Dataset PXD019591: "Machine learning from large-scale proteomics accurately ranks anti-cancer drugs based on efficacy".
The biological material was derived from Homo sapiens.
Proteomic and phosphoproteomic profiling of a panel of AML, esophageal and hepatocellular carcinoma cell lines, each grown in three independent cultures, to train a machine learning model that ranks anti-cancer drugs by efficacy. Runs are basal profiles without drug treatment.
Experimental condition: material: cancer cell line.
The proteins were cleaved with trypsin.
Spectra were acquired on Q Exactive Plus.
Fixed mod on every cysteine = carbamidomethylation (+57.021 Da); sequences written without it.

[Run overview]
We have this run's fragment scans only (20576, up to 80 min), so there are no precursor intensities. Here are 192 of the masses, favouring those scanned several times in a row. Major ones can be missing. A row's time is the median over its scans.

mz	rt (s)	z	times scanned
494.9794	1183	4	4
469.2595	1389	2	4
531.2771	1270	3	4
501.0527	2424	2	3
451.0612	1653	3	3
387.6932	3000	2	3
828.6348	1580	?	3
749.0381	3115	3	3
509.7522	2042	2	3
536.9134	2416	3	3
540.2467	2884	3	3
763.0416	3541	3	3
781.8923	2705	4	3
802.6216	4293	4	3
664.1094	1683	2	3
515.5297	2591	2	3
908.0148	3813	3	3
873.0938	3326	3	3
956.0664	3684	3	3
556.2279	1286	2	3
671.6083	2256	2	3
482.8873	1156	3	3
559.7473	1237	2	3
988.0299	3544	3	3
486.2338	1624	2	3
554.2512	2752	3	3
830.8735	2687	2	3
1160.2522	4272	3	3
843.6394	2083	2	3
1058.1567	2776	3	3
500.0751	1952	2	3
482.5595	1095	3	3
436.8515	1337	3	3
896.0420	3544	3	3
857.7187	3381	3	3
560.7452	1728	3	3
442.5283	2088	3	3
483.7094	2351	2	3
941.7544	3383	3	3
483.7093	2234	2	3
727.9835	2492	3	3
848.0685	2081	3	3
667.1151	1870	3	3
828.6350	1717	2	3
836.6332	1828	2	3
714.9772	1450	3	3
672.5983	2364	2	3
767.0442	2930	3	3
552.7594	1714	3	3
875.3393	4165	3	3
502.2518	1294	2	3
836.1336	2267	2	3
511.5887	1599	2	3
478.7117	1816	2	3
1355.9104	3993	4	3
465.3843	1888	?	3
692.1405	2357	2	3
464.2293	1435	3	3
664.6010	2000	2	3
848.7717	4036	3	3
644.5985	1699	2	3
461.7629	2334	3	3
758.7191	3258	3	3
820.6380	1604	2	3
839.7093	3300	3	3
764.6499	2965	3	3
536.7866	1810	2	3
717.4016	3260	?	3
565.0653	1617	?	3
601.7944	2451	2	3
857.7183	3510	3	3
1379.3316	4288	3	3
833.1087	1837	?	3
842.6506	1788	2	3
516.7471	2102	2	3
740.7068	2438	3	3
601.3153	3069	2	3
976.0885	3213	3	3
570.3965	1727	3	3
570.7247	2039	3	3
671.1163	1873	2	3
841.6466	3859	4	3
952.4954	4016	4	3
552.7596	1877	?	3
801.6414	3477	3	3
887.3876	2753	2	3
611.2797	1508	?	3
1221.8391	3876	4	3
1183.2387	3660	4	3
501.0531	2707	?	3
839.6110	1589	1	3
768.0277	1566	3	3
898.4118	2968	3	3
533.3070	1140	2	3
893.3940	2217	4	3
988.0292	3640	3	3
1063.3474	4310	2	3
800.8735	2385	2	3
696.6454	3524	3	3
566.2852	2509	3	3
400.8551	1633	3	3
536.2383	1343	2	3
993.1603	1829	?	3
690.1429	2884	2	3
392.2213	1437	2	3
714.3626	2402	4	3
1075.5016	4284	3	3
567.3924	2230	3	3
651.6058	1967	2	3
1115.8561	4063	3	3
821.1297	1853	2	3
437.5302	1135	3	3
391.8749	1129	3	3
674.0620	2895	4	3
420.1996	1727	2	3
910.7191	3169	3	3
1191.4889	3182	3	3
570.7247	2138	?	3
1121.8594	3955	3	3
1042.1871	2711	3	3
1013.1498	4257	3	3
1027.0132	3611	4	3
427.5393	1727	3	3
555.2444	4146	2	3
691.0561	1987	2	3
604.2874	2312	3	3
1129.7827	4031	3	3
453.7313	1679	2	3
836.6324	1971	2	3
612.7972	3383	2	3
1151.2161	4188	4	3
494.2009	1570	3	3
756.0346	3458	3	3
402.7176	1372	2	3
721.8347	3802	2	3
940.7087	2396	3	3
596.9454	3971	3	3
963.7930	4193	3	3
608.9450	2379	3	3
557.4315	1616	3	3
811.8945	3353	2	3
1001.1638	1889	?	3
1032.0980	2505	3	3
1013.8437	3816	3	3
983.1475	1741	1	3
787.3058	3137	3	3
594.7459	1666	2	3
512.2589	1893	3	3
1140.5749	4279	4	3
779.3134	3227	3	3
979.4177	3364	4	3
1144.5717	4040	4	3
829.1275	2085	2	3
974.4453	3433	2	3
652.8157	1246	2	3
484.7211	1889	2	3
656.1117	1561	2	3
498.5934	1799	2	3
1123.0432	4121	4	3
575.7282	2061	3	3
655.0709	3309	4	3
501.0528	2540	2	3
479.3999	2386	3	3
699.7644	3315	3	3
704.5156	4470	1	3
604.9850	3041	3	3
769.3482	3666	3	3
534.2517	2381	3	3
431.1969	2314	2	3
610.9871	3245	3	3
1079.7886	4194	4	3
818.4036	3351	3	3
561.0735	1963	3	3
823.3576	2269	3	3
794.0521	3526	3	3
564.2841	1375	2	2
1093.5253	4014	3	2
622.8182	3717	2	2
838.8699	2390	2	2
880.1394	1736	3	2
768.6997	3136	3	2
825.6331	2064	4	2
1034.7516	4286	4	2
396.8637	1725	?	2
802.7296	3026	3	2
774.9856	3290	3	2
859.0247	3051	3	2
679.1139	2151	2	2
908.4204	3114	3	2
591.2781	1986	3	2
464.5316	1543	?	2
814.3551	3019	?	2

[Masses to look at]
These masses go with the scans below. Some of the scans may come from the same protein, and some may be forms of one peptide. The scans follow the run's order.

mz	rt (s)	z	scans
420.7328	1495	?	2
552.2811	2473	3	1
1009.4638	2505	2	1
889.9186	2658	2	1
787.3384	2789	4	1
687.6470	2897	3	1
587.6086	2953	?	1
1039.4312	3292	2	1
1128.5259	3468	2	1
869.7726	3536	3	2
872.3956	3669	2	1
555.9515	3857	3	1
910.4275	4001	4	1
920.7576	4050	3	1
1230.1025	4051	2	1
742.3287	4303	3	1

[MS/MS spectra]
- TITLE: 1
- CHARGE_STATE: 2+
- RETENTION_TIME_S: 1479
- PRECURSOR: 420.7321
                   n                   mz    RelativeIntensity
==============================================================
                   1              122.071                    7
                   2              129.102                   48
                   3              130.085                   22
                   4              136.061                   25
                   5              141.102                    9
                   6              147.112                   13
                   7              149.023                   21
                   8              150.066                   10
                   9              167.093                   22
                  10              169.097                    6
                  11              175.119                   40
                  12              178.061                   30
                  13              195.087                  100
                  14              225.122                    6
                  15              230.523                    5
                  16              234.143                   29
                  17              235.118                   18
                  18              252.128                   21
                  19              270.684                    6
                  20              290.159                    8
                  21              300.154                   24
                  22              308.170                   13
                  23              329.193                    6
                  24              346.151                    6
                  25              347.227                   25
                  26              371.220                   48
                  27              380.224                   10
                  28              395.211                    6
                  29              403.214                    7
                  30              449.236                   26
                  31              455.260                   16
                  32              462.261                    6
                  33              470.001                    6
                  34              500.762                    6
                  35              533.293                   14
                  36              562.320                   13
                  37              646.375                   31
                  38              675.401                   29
Identified fragments:
- y1, 147.112
- y2, 234.143
- y5, 533.293
- y6, 646.375
- b2, 195.087
- b3, 308.170
- y1-H2O, 129.102
- y1-NH3, 130.085
- b3-H2O, 290.159
- a2, 167.093
- internal GLE, 300.154
Leading candidate: HGIGLESK (0.45); or none of these (0.55)
Source protein: Junctophilin-3 (JPH3, Q8WXH2), if the peptide is right

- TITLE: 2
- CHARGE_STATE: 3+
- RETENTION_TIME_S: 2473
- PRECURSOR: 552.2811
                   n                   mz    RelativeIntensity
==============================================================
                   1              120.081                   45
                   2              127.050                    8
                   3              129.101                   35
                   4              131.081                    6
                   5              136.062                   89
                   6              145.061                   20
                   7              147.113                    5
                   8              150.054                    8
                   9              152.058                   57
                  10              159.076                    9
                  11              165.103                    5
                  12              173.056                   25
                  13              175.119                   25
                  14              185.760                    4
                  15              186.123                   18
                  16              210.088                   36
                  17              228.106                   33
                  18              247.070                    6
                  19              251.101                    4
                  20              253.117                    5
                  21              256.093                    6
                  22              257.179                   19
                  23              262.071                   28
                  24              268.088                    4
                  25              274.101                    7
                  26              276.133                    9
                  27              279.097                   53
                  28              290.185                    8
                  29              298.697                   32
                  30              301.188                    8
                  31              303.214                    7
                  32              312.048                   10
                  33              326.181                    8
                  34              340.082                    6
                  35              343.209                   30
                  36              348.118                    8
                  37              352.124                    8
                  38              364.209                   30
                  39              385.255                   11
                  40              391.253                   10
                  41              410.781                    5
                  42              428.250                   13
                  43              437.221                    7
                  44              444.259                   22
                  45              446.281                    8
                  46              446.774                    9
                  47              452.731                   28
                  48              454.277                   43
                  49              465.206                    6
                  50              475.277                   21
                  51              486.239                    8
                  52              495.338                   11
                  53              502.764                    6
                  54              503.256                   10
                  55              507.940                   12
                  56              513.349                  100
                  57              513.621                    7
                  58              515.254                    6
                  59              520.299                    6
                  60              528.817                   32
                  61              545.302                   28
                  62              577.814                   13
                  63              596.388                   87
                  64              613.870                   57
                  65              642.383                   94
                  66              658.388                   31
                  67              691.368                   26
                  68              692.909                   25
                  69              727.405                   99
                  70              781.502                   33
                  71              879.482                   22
Identified fragments: no ion series assigned
Leading candidate: unassigned

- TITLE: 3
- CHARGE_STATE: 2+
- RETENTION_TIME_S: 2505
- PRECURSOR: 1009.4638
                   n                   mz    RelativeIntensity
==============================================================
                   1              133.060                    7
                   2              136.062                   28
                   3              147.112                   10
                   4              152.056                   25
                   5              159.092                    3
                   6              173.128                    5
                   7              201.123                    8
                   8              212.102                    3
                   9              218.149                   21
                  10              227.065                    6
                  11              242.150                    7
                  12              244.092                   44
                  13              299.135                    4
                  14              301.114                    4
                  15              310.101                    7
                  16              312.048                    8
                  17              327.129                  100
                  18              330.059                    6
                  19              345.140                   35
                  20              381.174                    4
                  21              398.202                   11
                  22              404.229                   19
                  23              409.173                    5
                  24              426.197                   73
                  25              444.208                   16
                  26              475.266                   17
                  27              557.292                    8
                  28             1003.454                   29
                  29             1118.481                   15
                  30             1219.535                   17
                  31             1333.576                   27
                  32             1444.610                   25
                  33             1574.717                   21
Identified fragments:
- y1, 147.112
- y2, 218.149
- y3, 404.229
- y4, 475.266
- y9, 1003.454
- y10, 1118.481
- y11, 1219.535
- y12, 1333.576
- y14, 1574.717
- b2, 244.092
- b3, 345.140
- b4, 444.208
- b5, 557.292
- y2-NH3, 201.123
- y13-NH3, 1444.610
- b2-NH3, 227.065
- b3-H2O, 327.129
- b4-H2O, 426.197
- internal IQ, 242.150
- imm W, 159.092
Leading candidate: DQTVIQNTDGNNNEAWAK (0.99)
Source protein: Serotransferrin (TF, Q29443, Bos taurus), a common contaminant

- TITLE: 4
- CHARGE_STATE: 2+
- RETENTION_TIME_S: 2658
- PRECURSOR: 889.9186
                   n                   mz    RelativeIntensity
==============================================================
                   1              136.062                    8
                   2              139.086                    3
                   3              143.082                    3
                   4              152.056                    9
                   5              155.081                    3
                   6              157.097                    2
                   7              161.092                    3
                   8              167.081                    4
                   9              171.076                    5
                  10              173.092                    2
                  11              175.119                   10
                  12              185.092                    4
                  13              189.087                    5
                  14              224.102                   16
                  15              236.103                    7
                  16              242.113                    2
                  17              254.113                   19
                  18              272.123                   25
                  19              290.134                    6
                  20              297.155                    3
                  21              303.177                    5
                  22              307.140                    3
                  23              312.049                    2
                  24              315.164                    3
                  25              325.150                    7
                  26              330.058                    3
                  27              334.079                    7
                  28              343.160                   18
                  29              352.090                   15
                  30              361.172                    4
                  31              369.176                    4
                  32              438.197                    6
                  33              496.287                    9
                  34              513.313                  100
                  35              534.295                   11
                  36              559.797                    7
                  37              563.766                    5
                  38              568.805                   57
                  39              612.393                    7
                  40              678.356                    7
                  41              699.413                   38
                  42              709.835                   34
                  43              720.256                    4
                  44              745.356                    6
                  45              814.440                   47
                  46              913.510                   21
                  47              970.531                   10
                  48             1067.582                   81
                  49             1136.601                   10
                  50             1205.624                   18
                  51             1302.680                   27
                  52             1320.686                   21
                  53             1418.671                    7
Identified fragments:
- y1, 175.119
- y2, 303.177
- y4, 513.313
- y6, 699.413
- y7, 814.440
- y8, 913.510
- y9, 970.531
- y10, 1067.582
- y10^2, 534.295
- y13, 1418.671
- y13^2, 709.835
- y14^2, 745.356
- b2, 189.087
- b3, 290.134
- b4, 361.172
- y4-NH3, 496.287
- y11-H3PO4, 1136.601
- y11-H3PO4^2, 568.805
- y13-H3PO4, 1320.686
- b2-H2O, 171.076
- b3-H2O, 272.123
- b4-H2O, 343.160
- a2, 161.092
- internal PG, 155.081
- internal GV, 157.097
- internal PS-H2O, 167.081
- internal TA, 173.092
- internal PS, 185.092
- internal PSS[Phospho]-H2O, 334.079
- internal PSS[Phospho], 352.090
- internal PGVD, 369.176
Leading candidate: TSTAPSS[Phospho]PGVDSVPLQR (0.98)
Source protein: Catenin delta-2 (CTNND2, Q9UQB3)

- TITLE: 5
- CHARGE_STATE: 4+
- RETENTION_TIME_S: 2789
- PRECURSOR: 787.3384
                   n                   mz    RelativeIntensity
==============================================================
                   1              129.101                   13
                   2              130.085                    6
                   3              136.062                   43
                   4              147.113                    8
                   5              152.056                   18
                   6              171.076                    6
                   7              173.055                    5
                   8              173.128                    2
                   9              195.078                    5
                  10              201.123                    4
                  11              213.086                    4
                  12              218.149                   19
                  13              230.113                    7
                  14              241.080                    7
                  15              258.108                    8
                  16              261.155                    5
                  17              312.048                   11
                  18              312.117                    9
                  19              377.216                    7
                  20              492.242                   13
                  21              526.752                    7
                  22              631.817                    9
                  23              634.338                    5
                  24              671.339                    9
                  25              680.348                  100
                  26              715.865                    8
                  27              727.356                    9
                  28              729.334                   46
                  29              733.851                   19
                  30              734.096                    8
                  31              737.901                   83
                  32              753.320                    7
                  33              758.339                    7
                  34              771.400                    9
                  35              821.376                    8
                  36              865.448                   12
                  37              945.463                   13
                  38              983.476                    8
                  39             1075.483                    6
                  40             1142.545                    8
Identified fragments:
- y1, 147.113
- y2, 218.149
- y6, 634.338
- y7, 771.400
- y9, 983.476
- y9^2, 492.242
- y13^2, 729.334
- b2, 258.108
- y1-H2O, 129.101
- y1-NH3, 130.085
- y2-NH3, 201.123
- y10-H3PO4^2, 526.752
- y12-H3PO4^2, 631.817
- y13-H3PO4^2, 680.348
- y14-H3PO4^2, 715.865
- b2-NH3, 241.080
- b3-NH3, 312.117
- a2, 230.113
- internal PD, 213.086
Leading candidate: QEASTGQS[Phospho]PEDHASLAPPLS[Phospho]PDHSSLEAK (0.55); or QEAS[Phospho]TGQSPEDHASLAPPLS[Phospho]PDHSSLEAK (0.15); or QEAST[Phospho]GQSPEDHASLAPPLS[Phospho]PDHSSLEAK (0.05); or QEASTGQSPEDHAS[Phospho]LAPPLS[Phospho]PDHSSLEAK (0.05)
Positional isomers that this scan does not fully resolve.
Source protein: Nestin (NES, P48681)

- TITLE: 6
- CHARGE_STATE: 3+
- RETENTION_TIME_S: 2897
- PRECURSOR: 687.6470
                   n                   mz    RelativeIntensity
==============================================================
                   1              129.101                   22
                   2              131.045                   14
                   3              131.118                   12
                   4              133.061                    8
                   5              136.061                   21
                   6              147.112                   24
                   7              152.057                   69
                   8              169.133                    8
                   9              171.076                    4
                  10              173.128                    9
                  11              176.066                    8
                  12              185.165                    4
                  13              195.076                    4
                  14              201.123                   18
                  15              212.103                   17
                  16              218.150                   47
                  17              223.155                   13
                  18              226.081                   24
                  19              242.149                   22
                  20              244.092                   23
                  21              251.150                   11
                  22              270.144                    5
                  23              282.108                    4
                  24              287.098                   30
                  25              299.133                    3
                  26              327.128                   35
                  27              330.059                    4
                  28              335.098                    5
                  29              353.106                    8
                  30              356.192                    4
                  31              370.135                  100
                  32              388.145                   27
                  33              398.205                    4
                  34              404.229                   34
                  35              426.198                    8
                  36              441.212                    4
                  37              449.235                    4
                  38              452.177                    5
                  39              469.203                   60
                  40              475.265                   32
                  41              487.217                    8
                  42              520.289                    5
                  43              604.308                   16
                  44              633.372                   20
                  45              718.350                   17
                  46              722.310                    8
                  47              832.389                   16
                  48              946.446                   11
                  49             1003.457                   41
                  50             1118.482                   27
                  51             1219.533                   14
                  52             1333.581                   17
Against scan 3, the neutral mass is about 43.01 Da heavier. Shared peaks include scan 3's y1, y2, y3, y4, y9, y10, y11 and y12. Moved by the same mass: scan 3's b2 to 287.098, b3 to 388.145, b4 to 487.217.
Identified fragments:
- y1, 147.112
- y2, 218.150
- y3, 404.229
- y4, 475.265
- y5, 604.308
- y6, 718.350
- y7, 832.389
- y9, 1003.457
- y10, 1118.482
- y11, 1219.533
- y12, 1333.581
- b2, 287.098
- b3, 388.145
- b4, 487.217
- y1-H2O, 129.101
- y2-NH3, 201.123
- y13-H2O^2, 722.310
- b3-H2O, 370.135
- b4-H2O, 469.203
- a1, 131.045
- internal NE-H2O, 226.081
- internal IQ, 242.149
- internal NE, 244.092
- internal IQN, 356.192
Leading candidate: [Carbamyl]-DQTVIQNTDGNNNEAWAK (0.85); or none of these (0.15)
Source protein: Serotransferrin (TF, Q29443, Bos taurus), a common contaminant

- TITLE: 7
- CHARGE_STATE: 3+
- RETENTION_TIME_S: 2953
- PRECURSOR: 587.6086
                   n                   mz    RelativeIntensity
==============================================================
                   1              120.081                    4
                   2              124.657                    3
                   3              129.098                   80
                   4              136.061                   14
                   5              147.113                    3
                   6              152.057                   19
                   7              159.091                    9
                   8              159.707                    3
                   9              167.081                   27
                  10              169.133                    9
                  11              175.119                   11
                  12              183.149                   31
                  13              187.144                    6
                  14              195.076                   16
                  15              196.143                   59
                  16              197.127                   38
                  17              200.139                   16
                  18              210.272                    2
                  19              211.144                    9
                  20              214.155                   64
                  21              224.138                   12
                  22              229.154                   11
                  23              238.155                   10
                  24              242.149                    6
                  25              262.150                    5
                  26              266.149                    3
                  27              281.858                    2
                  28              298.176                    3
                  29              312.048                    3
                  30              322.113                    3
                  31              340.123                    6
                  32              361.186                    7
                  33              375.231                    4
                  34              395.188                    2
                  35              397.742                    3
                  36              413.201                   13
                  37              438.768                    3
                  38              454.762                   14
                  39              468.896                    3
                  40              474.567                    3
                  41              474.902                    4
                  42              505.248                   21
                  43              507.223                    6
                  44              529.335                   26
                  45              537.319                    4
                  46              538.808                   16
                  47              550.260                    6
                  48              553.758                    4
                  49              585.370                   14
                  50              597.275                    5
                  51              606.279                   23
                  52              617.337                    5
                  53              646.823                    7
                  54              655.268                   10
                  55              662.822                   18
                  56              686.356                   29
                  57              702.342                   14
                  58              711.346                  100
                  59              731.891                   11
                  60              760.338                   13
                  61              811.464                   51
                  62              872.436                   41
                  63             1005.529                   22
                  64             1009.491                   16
Identified fragments:
- y1, 175.119
- y2, 262.150
- y3, 375.231
- y5, 617.337
- y10^2, 655.268
- y12^2, 760.338
- y12^3, 507.223
- b2, 242.149
- y6-H3PO4, 686.356
- y7-H3PO4, 872.436
- y8-H3PO4, 1009.491
- y8-H3PO4^2, 505.248
- y10-H3PO4^2, 606.279
- y11-H3PO4^2, 662.822
- y12-H3PO4^2, 711.346
- b2-H2O, 224.138
- a2, 214.155
- internal PIS, 298.176
- internal SDH-H2O, 322.113
- internal SDH, 340.123
- internal PISD, 413.201
- internal PISDH, 550.260
- imm W, 159.091
Leading candidate: QIPISDHWS[Phospho]QNLSR (0.99)
Source protein: Dual specificity protein phosphatase 9 (DUSP9, Q99956)

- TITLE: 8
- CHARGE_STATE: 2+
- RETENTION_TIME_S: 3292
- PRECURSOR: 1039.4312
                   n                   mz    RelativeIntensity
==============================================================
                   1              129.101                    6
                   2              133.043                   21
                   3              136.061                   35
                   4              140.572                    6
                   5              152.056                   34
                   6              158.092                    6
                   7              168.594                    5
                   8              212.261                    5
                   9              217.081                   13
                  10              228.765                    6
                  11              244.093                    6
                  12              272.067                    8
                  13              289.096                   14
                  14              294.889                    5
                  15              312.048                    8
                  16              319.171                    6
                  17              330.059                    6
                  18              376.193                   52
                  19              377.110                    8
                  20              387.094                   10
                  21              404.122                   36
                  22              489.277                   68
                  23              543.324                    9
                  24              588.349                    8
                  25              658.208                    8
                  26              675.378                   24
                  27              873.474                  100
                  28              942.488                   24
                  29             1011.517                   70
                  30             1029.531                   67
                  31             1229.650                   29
Identified fragments:
- y3, 319.171
- y4, 376.193
- y5, 489.277
- y6, 588.349
- y7, 675.378
- y9, 873.474
- b2, 217.081
- b3, 377.110
- y1-NH3, 158.092
- y10-H3PO4, 942.488
- y11-H3PO4, 1029.531
- y13-H3PO4, 1229.650
- internal QD, 244.093
- internal CQ, 289.096
- internal CQD, 404.122
- imm C(cam), 133.043
Leading candidate: SECQDMSLSS[Phospho]PTSVLGGSR (0.98)
Source protein: Pericentrin (PCNT, O95613)

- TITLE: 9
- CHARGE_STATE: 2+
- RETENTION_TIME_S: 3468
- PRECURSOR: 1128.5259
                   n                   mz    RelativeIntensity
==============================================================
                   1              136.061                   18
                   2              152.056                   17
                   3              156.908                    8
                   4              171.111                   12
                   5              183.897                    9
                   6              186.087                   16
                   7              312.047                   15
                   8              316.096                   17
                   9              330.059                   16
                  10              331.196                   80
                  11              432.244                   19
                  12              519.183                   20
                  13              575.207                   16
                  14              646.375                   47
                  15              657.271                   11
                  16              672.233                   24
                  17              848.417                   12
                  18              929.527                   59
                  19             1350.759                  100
Identified fragments:
- y3, 331.196
- y4, 432.244
- y6, 646.375
- y9, 929.527
- b5, 519.183
- y14-H3PO4, 1350.759
- b3-H2O, 316.096
- internal NA, 186.087
Leading candidate: DSMNATSTPAALS[Phospho]PSVLTTPSK (0.90)
Source protein: Protein HIRA (HIRA, P54198)

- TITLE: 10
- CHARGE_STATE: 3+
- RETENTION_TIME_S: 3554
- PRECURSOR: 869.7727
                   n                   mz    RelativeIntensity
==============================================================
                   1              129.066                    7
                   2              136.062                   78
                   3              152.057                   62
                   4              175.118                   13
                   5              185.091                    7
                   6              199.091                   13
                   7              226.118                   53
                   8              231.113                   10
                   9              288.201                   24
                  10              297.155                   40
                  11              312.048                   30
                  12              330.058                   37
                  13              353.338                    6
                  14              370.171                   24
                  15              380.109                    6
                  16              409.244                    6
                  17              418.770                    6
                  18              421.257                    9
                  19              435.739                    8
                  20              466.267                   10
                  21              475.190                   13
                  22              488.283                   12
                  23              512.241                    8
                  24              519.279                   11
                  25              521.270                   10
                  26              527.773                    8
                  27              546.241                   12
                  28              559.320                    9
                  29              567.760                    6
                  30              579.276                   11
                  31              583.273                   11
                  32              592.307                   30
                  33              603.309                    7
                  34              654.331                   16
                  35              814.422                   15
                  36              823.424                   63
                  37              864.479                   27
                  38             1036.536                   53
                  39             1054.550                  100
Identified fragments:
- y1, 175.118
- y2, 288.201
- y4, 488.283
- y5, 603.309
- y8^2, 435.739
- y10, 1054.550
- y10^2, 527.773
- y16^2, 823.424
- y10-H2O, 1036.536
- y16-H2O^2, 814.422
- b4-H2O, 475.190
- b5-H3PO4, 466.267
- b5-H2O, 546.241
- b9-H3PO4, 864.479
- internal PS, 185.091
- internal PQ, 226.118
- internal PQA, 297.155
- internal TPIP, 409.244
- internal PPTPQ, 521.270
- internal PAVDAE, 583.273
- internal PPTPQA, 592.307
Leading candidate: T[Phospho]PTLASTPIPPTPQAPSPAVDAEIR (0.85); or none of these (0.15)
Source protein: Nestin (NES, P48681)

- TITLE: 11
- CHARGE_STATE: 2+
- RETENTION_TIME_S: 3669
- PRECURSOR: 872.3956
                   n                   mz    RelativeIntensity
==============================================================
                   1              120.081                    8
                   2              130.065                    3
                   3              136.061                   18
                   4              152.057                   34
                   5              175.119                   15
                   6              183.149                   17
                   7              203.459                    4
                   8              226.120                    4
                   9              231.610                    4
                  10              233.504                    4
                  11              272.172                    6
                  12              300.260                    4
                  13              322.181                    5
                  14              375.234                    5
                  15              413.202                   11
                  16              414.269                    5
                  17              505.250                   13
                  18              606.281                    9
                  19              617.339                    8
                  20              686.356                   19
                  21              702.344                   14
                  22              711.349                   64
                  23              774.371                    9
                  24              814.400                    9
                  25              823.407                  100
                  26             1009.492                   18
Against scan 7, this peptide measures about 17.03 Da lighter. Recurring here: that scan's y1, y3 and y5.
Identified fragments:
- y1, 175.119
- y3, 375.234
- y5, 617.339
- b3, 322.181
- b7, 774.371
- y6-H3PO4, 686.356
- y8-H3PO4, 1009.492
- y8-H3PO4^2, 505.250
- y10-H3PO4^2, 606.281
- y12-H3PO4^2, 711.349
- prec-H3PO4^2, 823.407
- internal PISD, 413.202
Leading candidate: [Gln->pyro-Glu]-QIPISDHWS[Phospho]QNLSR (0.98)
Source protein: Dual specificity protein phosphatase 9 (DUSP9, Q99956)

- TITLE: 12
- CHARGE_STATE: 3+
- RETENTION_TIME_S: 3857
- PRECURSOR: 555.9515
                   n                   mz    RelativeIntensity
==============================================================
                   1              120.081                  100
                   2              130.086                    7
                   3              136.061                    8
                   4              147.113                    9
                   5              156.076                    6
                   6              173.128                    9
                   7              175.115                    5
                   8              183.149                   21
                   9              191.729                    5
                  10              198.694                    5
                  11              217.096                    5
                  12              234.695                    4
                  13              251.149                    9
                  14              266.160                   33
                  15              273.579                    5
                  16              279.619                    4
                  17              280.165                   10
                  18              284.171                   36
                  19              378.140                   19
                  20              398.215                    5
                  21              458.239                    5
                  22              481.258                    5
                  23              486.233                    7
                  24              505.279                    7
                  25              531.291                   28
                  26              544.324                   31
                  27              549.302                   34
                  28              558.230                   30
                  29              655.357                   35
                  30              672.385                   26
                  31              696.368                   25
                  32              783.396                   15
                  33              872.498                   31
Identified fragments:
- y1, 147.113
- y2, 284.171
- y4, 544.324
- y5, 672.385
- y7, 872.498
- b3, 378.140
- y1-NH3, 130.086
- y2-H2O, 266.160
- y5-NH3, 655.357
- b3-H3PO4, 280.165
- b5-H2O, 558.230
- b6-H3PO4, 549.302
- b7-H3PO4, 696.368
- b8-H3PO4, 783.396
- a2, 183.149
- internal LH, 251.149
- internal FLH, 398.215
- imm F, 120.081
Leading candidate: PLS[Phospho]PTAFSLQFLHK (0.98)
Source protein: Histidine ammonia-lyase (HAL, P42357)

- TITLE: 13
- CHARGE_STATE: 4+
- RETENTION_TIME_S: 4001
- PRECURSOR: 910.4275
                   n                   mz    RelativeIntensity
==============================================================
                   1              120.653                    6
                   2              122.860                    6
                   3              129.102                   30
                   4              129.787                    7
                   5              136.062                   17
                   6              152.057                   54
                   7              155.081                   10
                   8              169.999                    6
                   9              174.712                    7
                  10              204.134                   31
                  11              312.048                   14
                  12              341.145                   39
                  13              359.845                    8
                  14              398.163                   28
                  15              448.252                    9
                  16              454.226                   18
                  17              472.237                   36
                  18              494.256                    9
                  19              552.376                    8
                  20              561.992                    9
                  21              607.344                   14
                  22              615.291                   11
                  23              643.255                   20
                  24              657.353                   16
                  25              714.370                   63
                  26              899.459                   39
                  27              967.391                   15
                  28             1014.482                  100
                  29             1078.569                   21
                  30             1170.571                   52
Identified fragments:
- y2, 204.134
- y6, 657.353
- y7, 714.370
- y9, 899.459
- y10, 1014.482
- y12, 1170.571
- b4, 472.237
- b10, 1078.569
- y1-H2O, 129.102
- b4-H2O, 454.226
- internal PG, 155.081
- internal DAGP, 341.145
- internal PGPLE, 494.256
- internal PGPLEI, 607.344
Leading candidate: EDKVPGPLEIPS[Phospho]GMEDAGPGADIIGVN[Deamidated]GQGPNLEGK (0.60); or none of these (0.40)
Source protein: Nestin (NES, P48681), if the peptide is right

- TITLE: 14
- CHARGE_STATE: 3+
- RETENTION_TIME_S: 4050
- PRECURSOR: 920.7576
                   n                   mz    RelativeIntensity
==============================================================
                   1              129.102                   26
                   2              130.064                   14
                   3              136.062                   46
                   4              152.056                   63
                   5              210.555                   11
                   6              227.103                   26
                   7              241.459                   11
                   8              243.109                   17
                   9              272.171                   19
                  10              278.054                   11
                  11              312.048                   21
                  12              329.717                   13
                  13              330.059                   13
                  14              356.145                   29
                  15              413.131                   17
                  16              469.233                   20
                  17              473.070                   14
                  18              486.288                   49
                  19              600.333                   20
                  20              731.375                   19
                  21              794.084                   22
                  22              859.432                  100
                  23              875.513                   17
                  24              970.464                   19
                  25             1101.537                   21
Identified fragments:
- y4, 486.288
- y5, 600.333
- y6, 731.375
- y8, 859.432
- y10, 1101.537
- y1-H2O, 129.102
- y9-NH3, 970.464
- internal PEE, 356.145
Leading candidate: S[Phospho]PETQAPLWTPEEINQGAMNPLEK (0.35); or SPETQAPLWT[Phospho]PEEINQGAMNPLEK (0.15); or SPET[Phospho]QAPLWTPEEINQGAMNPLEK (0.05); or none of these (0.45)
Positional isomers that this scan does not fully resolve.
Source protein: Nestin (NES, P48681), if the peptide is right

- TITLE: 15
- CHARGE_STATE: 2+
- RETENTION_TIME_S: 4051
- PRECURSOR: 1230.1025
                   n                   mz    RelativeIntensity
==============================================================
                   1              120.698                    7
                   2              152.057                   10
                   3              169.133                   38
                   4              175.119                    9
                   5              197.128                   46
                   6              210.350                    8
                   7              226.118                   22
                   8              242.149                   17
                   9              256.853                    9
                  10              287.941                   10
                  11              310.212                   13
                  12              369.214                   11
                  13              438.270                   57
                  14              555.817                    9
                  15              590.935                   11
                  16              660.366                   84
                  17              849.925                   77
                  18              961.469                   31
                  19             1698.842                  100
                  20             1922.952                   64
Identified fragments:
- y1, 175.119
- y6, 660.366
- y8, 961.469
- b2, 197.128
- b3, 310.212
- b4, 438.270
- y16-H3PO4, 1698.842
- y16-H3PO4^2, 849.925
- a2, 169.133
- internal QP, 226.118
- internal LQ, 242.149
Leading candidate: PVLQPQPGSLNSS[Phospho]IWDGSEVLR (0.40); or PVLQPQPGSLNS[Phospho]SIWDGSEVLR (0.30); or PVLQPQPGS[Phospho]LNSSIWDGSEVLR (0.15)
Positional isomers that this scan does not fully resolve.
Source protein: Protein PAT1 homolog 1 (PATL1, Q86TB9)

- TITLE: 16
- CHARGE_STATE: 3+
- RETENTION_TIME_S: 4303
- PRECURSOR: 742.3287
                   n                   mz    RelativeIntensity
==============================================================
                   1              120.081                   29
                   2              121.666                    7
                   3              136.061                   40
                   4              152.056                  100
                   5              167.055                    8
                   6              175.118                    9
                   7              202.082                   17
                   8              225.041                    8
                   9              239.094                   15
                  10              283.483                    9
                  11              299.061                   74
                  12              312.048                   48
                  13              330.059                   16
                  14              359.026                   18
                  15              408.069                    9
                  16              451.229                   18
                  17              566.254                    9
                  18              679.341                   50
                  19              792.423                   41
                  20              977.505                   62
Identified fragments:
- y1, 175.118
- y3, 451.229
- y4, 566.254
- y5, 679.341
- y6, 792.423
- y8, 977.505
- b2, 202.082
- imm F, 120.081
Leading candidate: SNIS[Phospho]PNFNFM[Oxidation]GQLLDFER (0.90)
Source protein: Dual specificity protein phosphatase 9 (DUSP9, Q99956) (or a close relative)

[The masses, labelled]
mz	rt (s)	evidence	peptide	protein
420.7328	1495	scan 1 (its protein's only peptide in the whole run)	HGIGLESK (only a guess)	JPH3, if the peptide is right (rests on one peptide)
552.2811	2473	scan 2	no label	-
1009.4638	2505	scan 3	DQTVIQNTDGNNNEAWAK	TF of Bos taurus, a contaminant
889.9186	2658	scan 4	TSTAPSS[Phospho]PGVDSVPLQR	CTNND2
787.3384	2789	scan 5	QEASTGQS[Phospho]PEDHASLAPPLS[Phospho]PDHSSLEAK (site uncertain)	NES
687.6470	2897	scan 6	[Carbamyl]-DQTVIQNTDGNNNEAWAK	TF of Bos taurus, a contaminant
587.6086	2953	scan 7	QIPISDHWS[Phospho]QNLSR	DUSP9
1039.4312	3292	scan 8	SECQDMSLSS[Phospho]PTSVLGGSR	PCNT
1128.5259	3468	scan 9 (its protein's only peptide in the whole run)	DSMNATSTPAALS[Phospho]PSVLTTPSK	HIRA (rests on one peptide)
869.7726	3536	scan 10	T[Phospho]PTLASTPIPPTPQAPSPAVDAEIR	NES
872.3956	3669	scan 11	[Gln->pyro-Glu]-QIPISDHWS[Phospho]QNLSR	DUSP9
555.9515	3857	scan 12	PLS[Phospho]PTAFSLQFLHK	HAL
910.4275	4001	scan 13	EDKVPGPLEIPS[Phospho]GMEDAGPGADIIGVN[Deamidated]GQGPNLEGK (uncertain)	NES, if the peptide is right
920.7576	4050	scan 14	S[Phospho]PETQAPLWTPEEINQGAMNPLEK (only a guess)	NES, if the peptide is right
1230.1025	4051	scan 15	PVLQPQPGSLNSS[Phospho]IWDGSEVLR (site uncertain)	PATL1
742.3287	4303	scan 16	SNIS[Phospho]PNFNFM[Oxidation]GQLLDFER	DUSP9 (or a close relative)

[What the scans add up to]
- Scans 5 and 10: 2 peptides of Nestin (NES, P48681). These scans cover residues 382-406 and 452-480 of its 1621 residues. Scans 13 and 14 may belong here too.
- Scans 7, 11 and 16: 2 peptides of Dual specificity protein phosphatase 9 (DUSP9, Q99956). These scans cover residues 254-267 and 325-342 of its 384 residues. 1 of the peptides could also come from a close relative.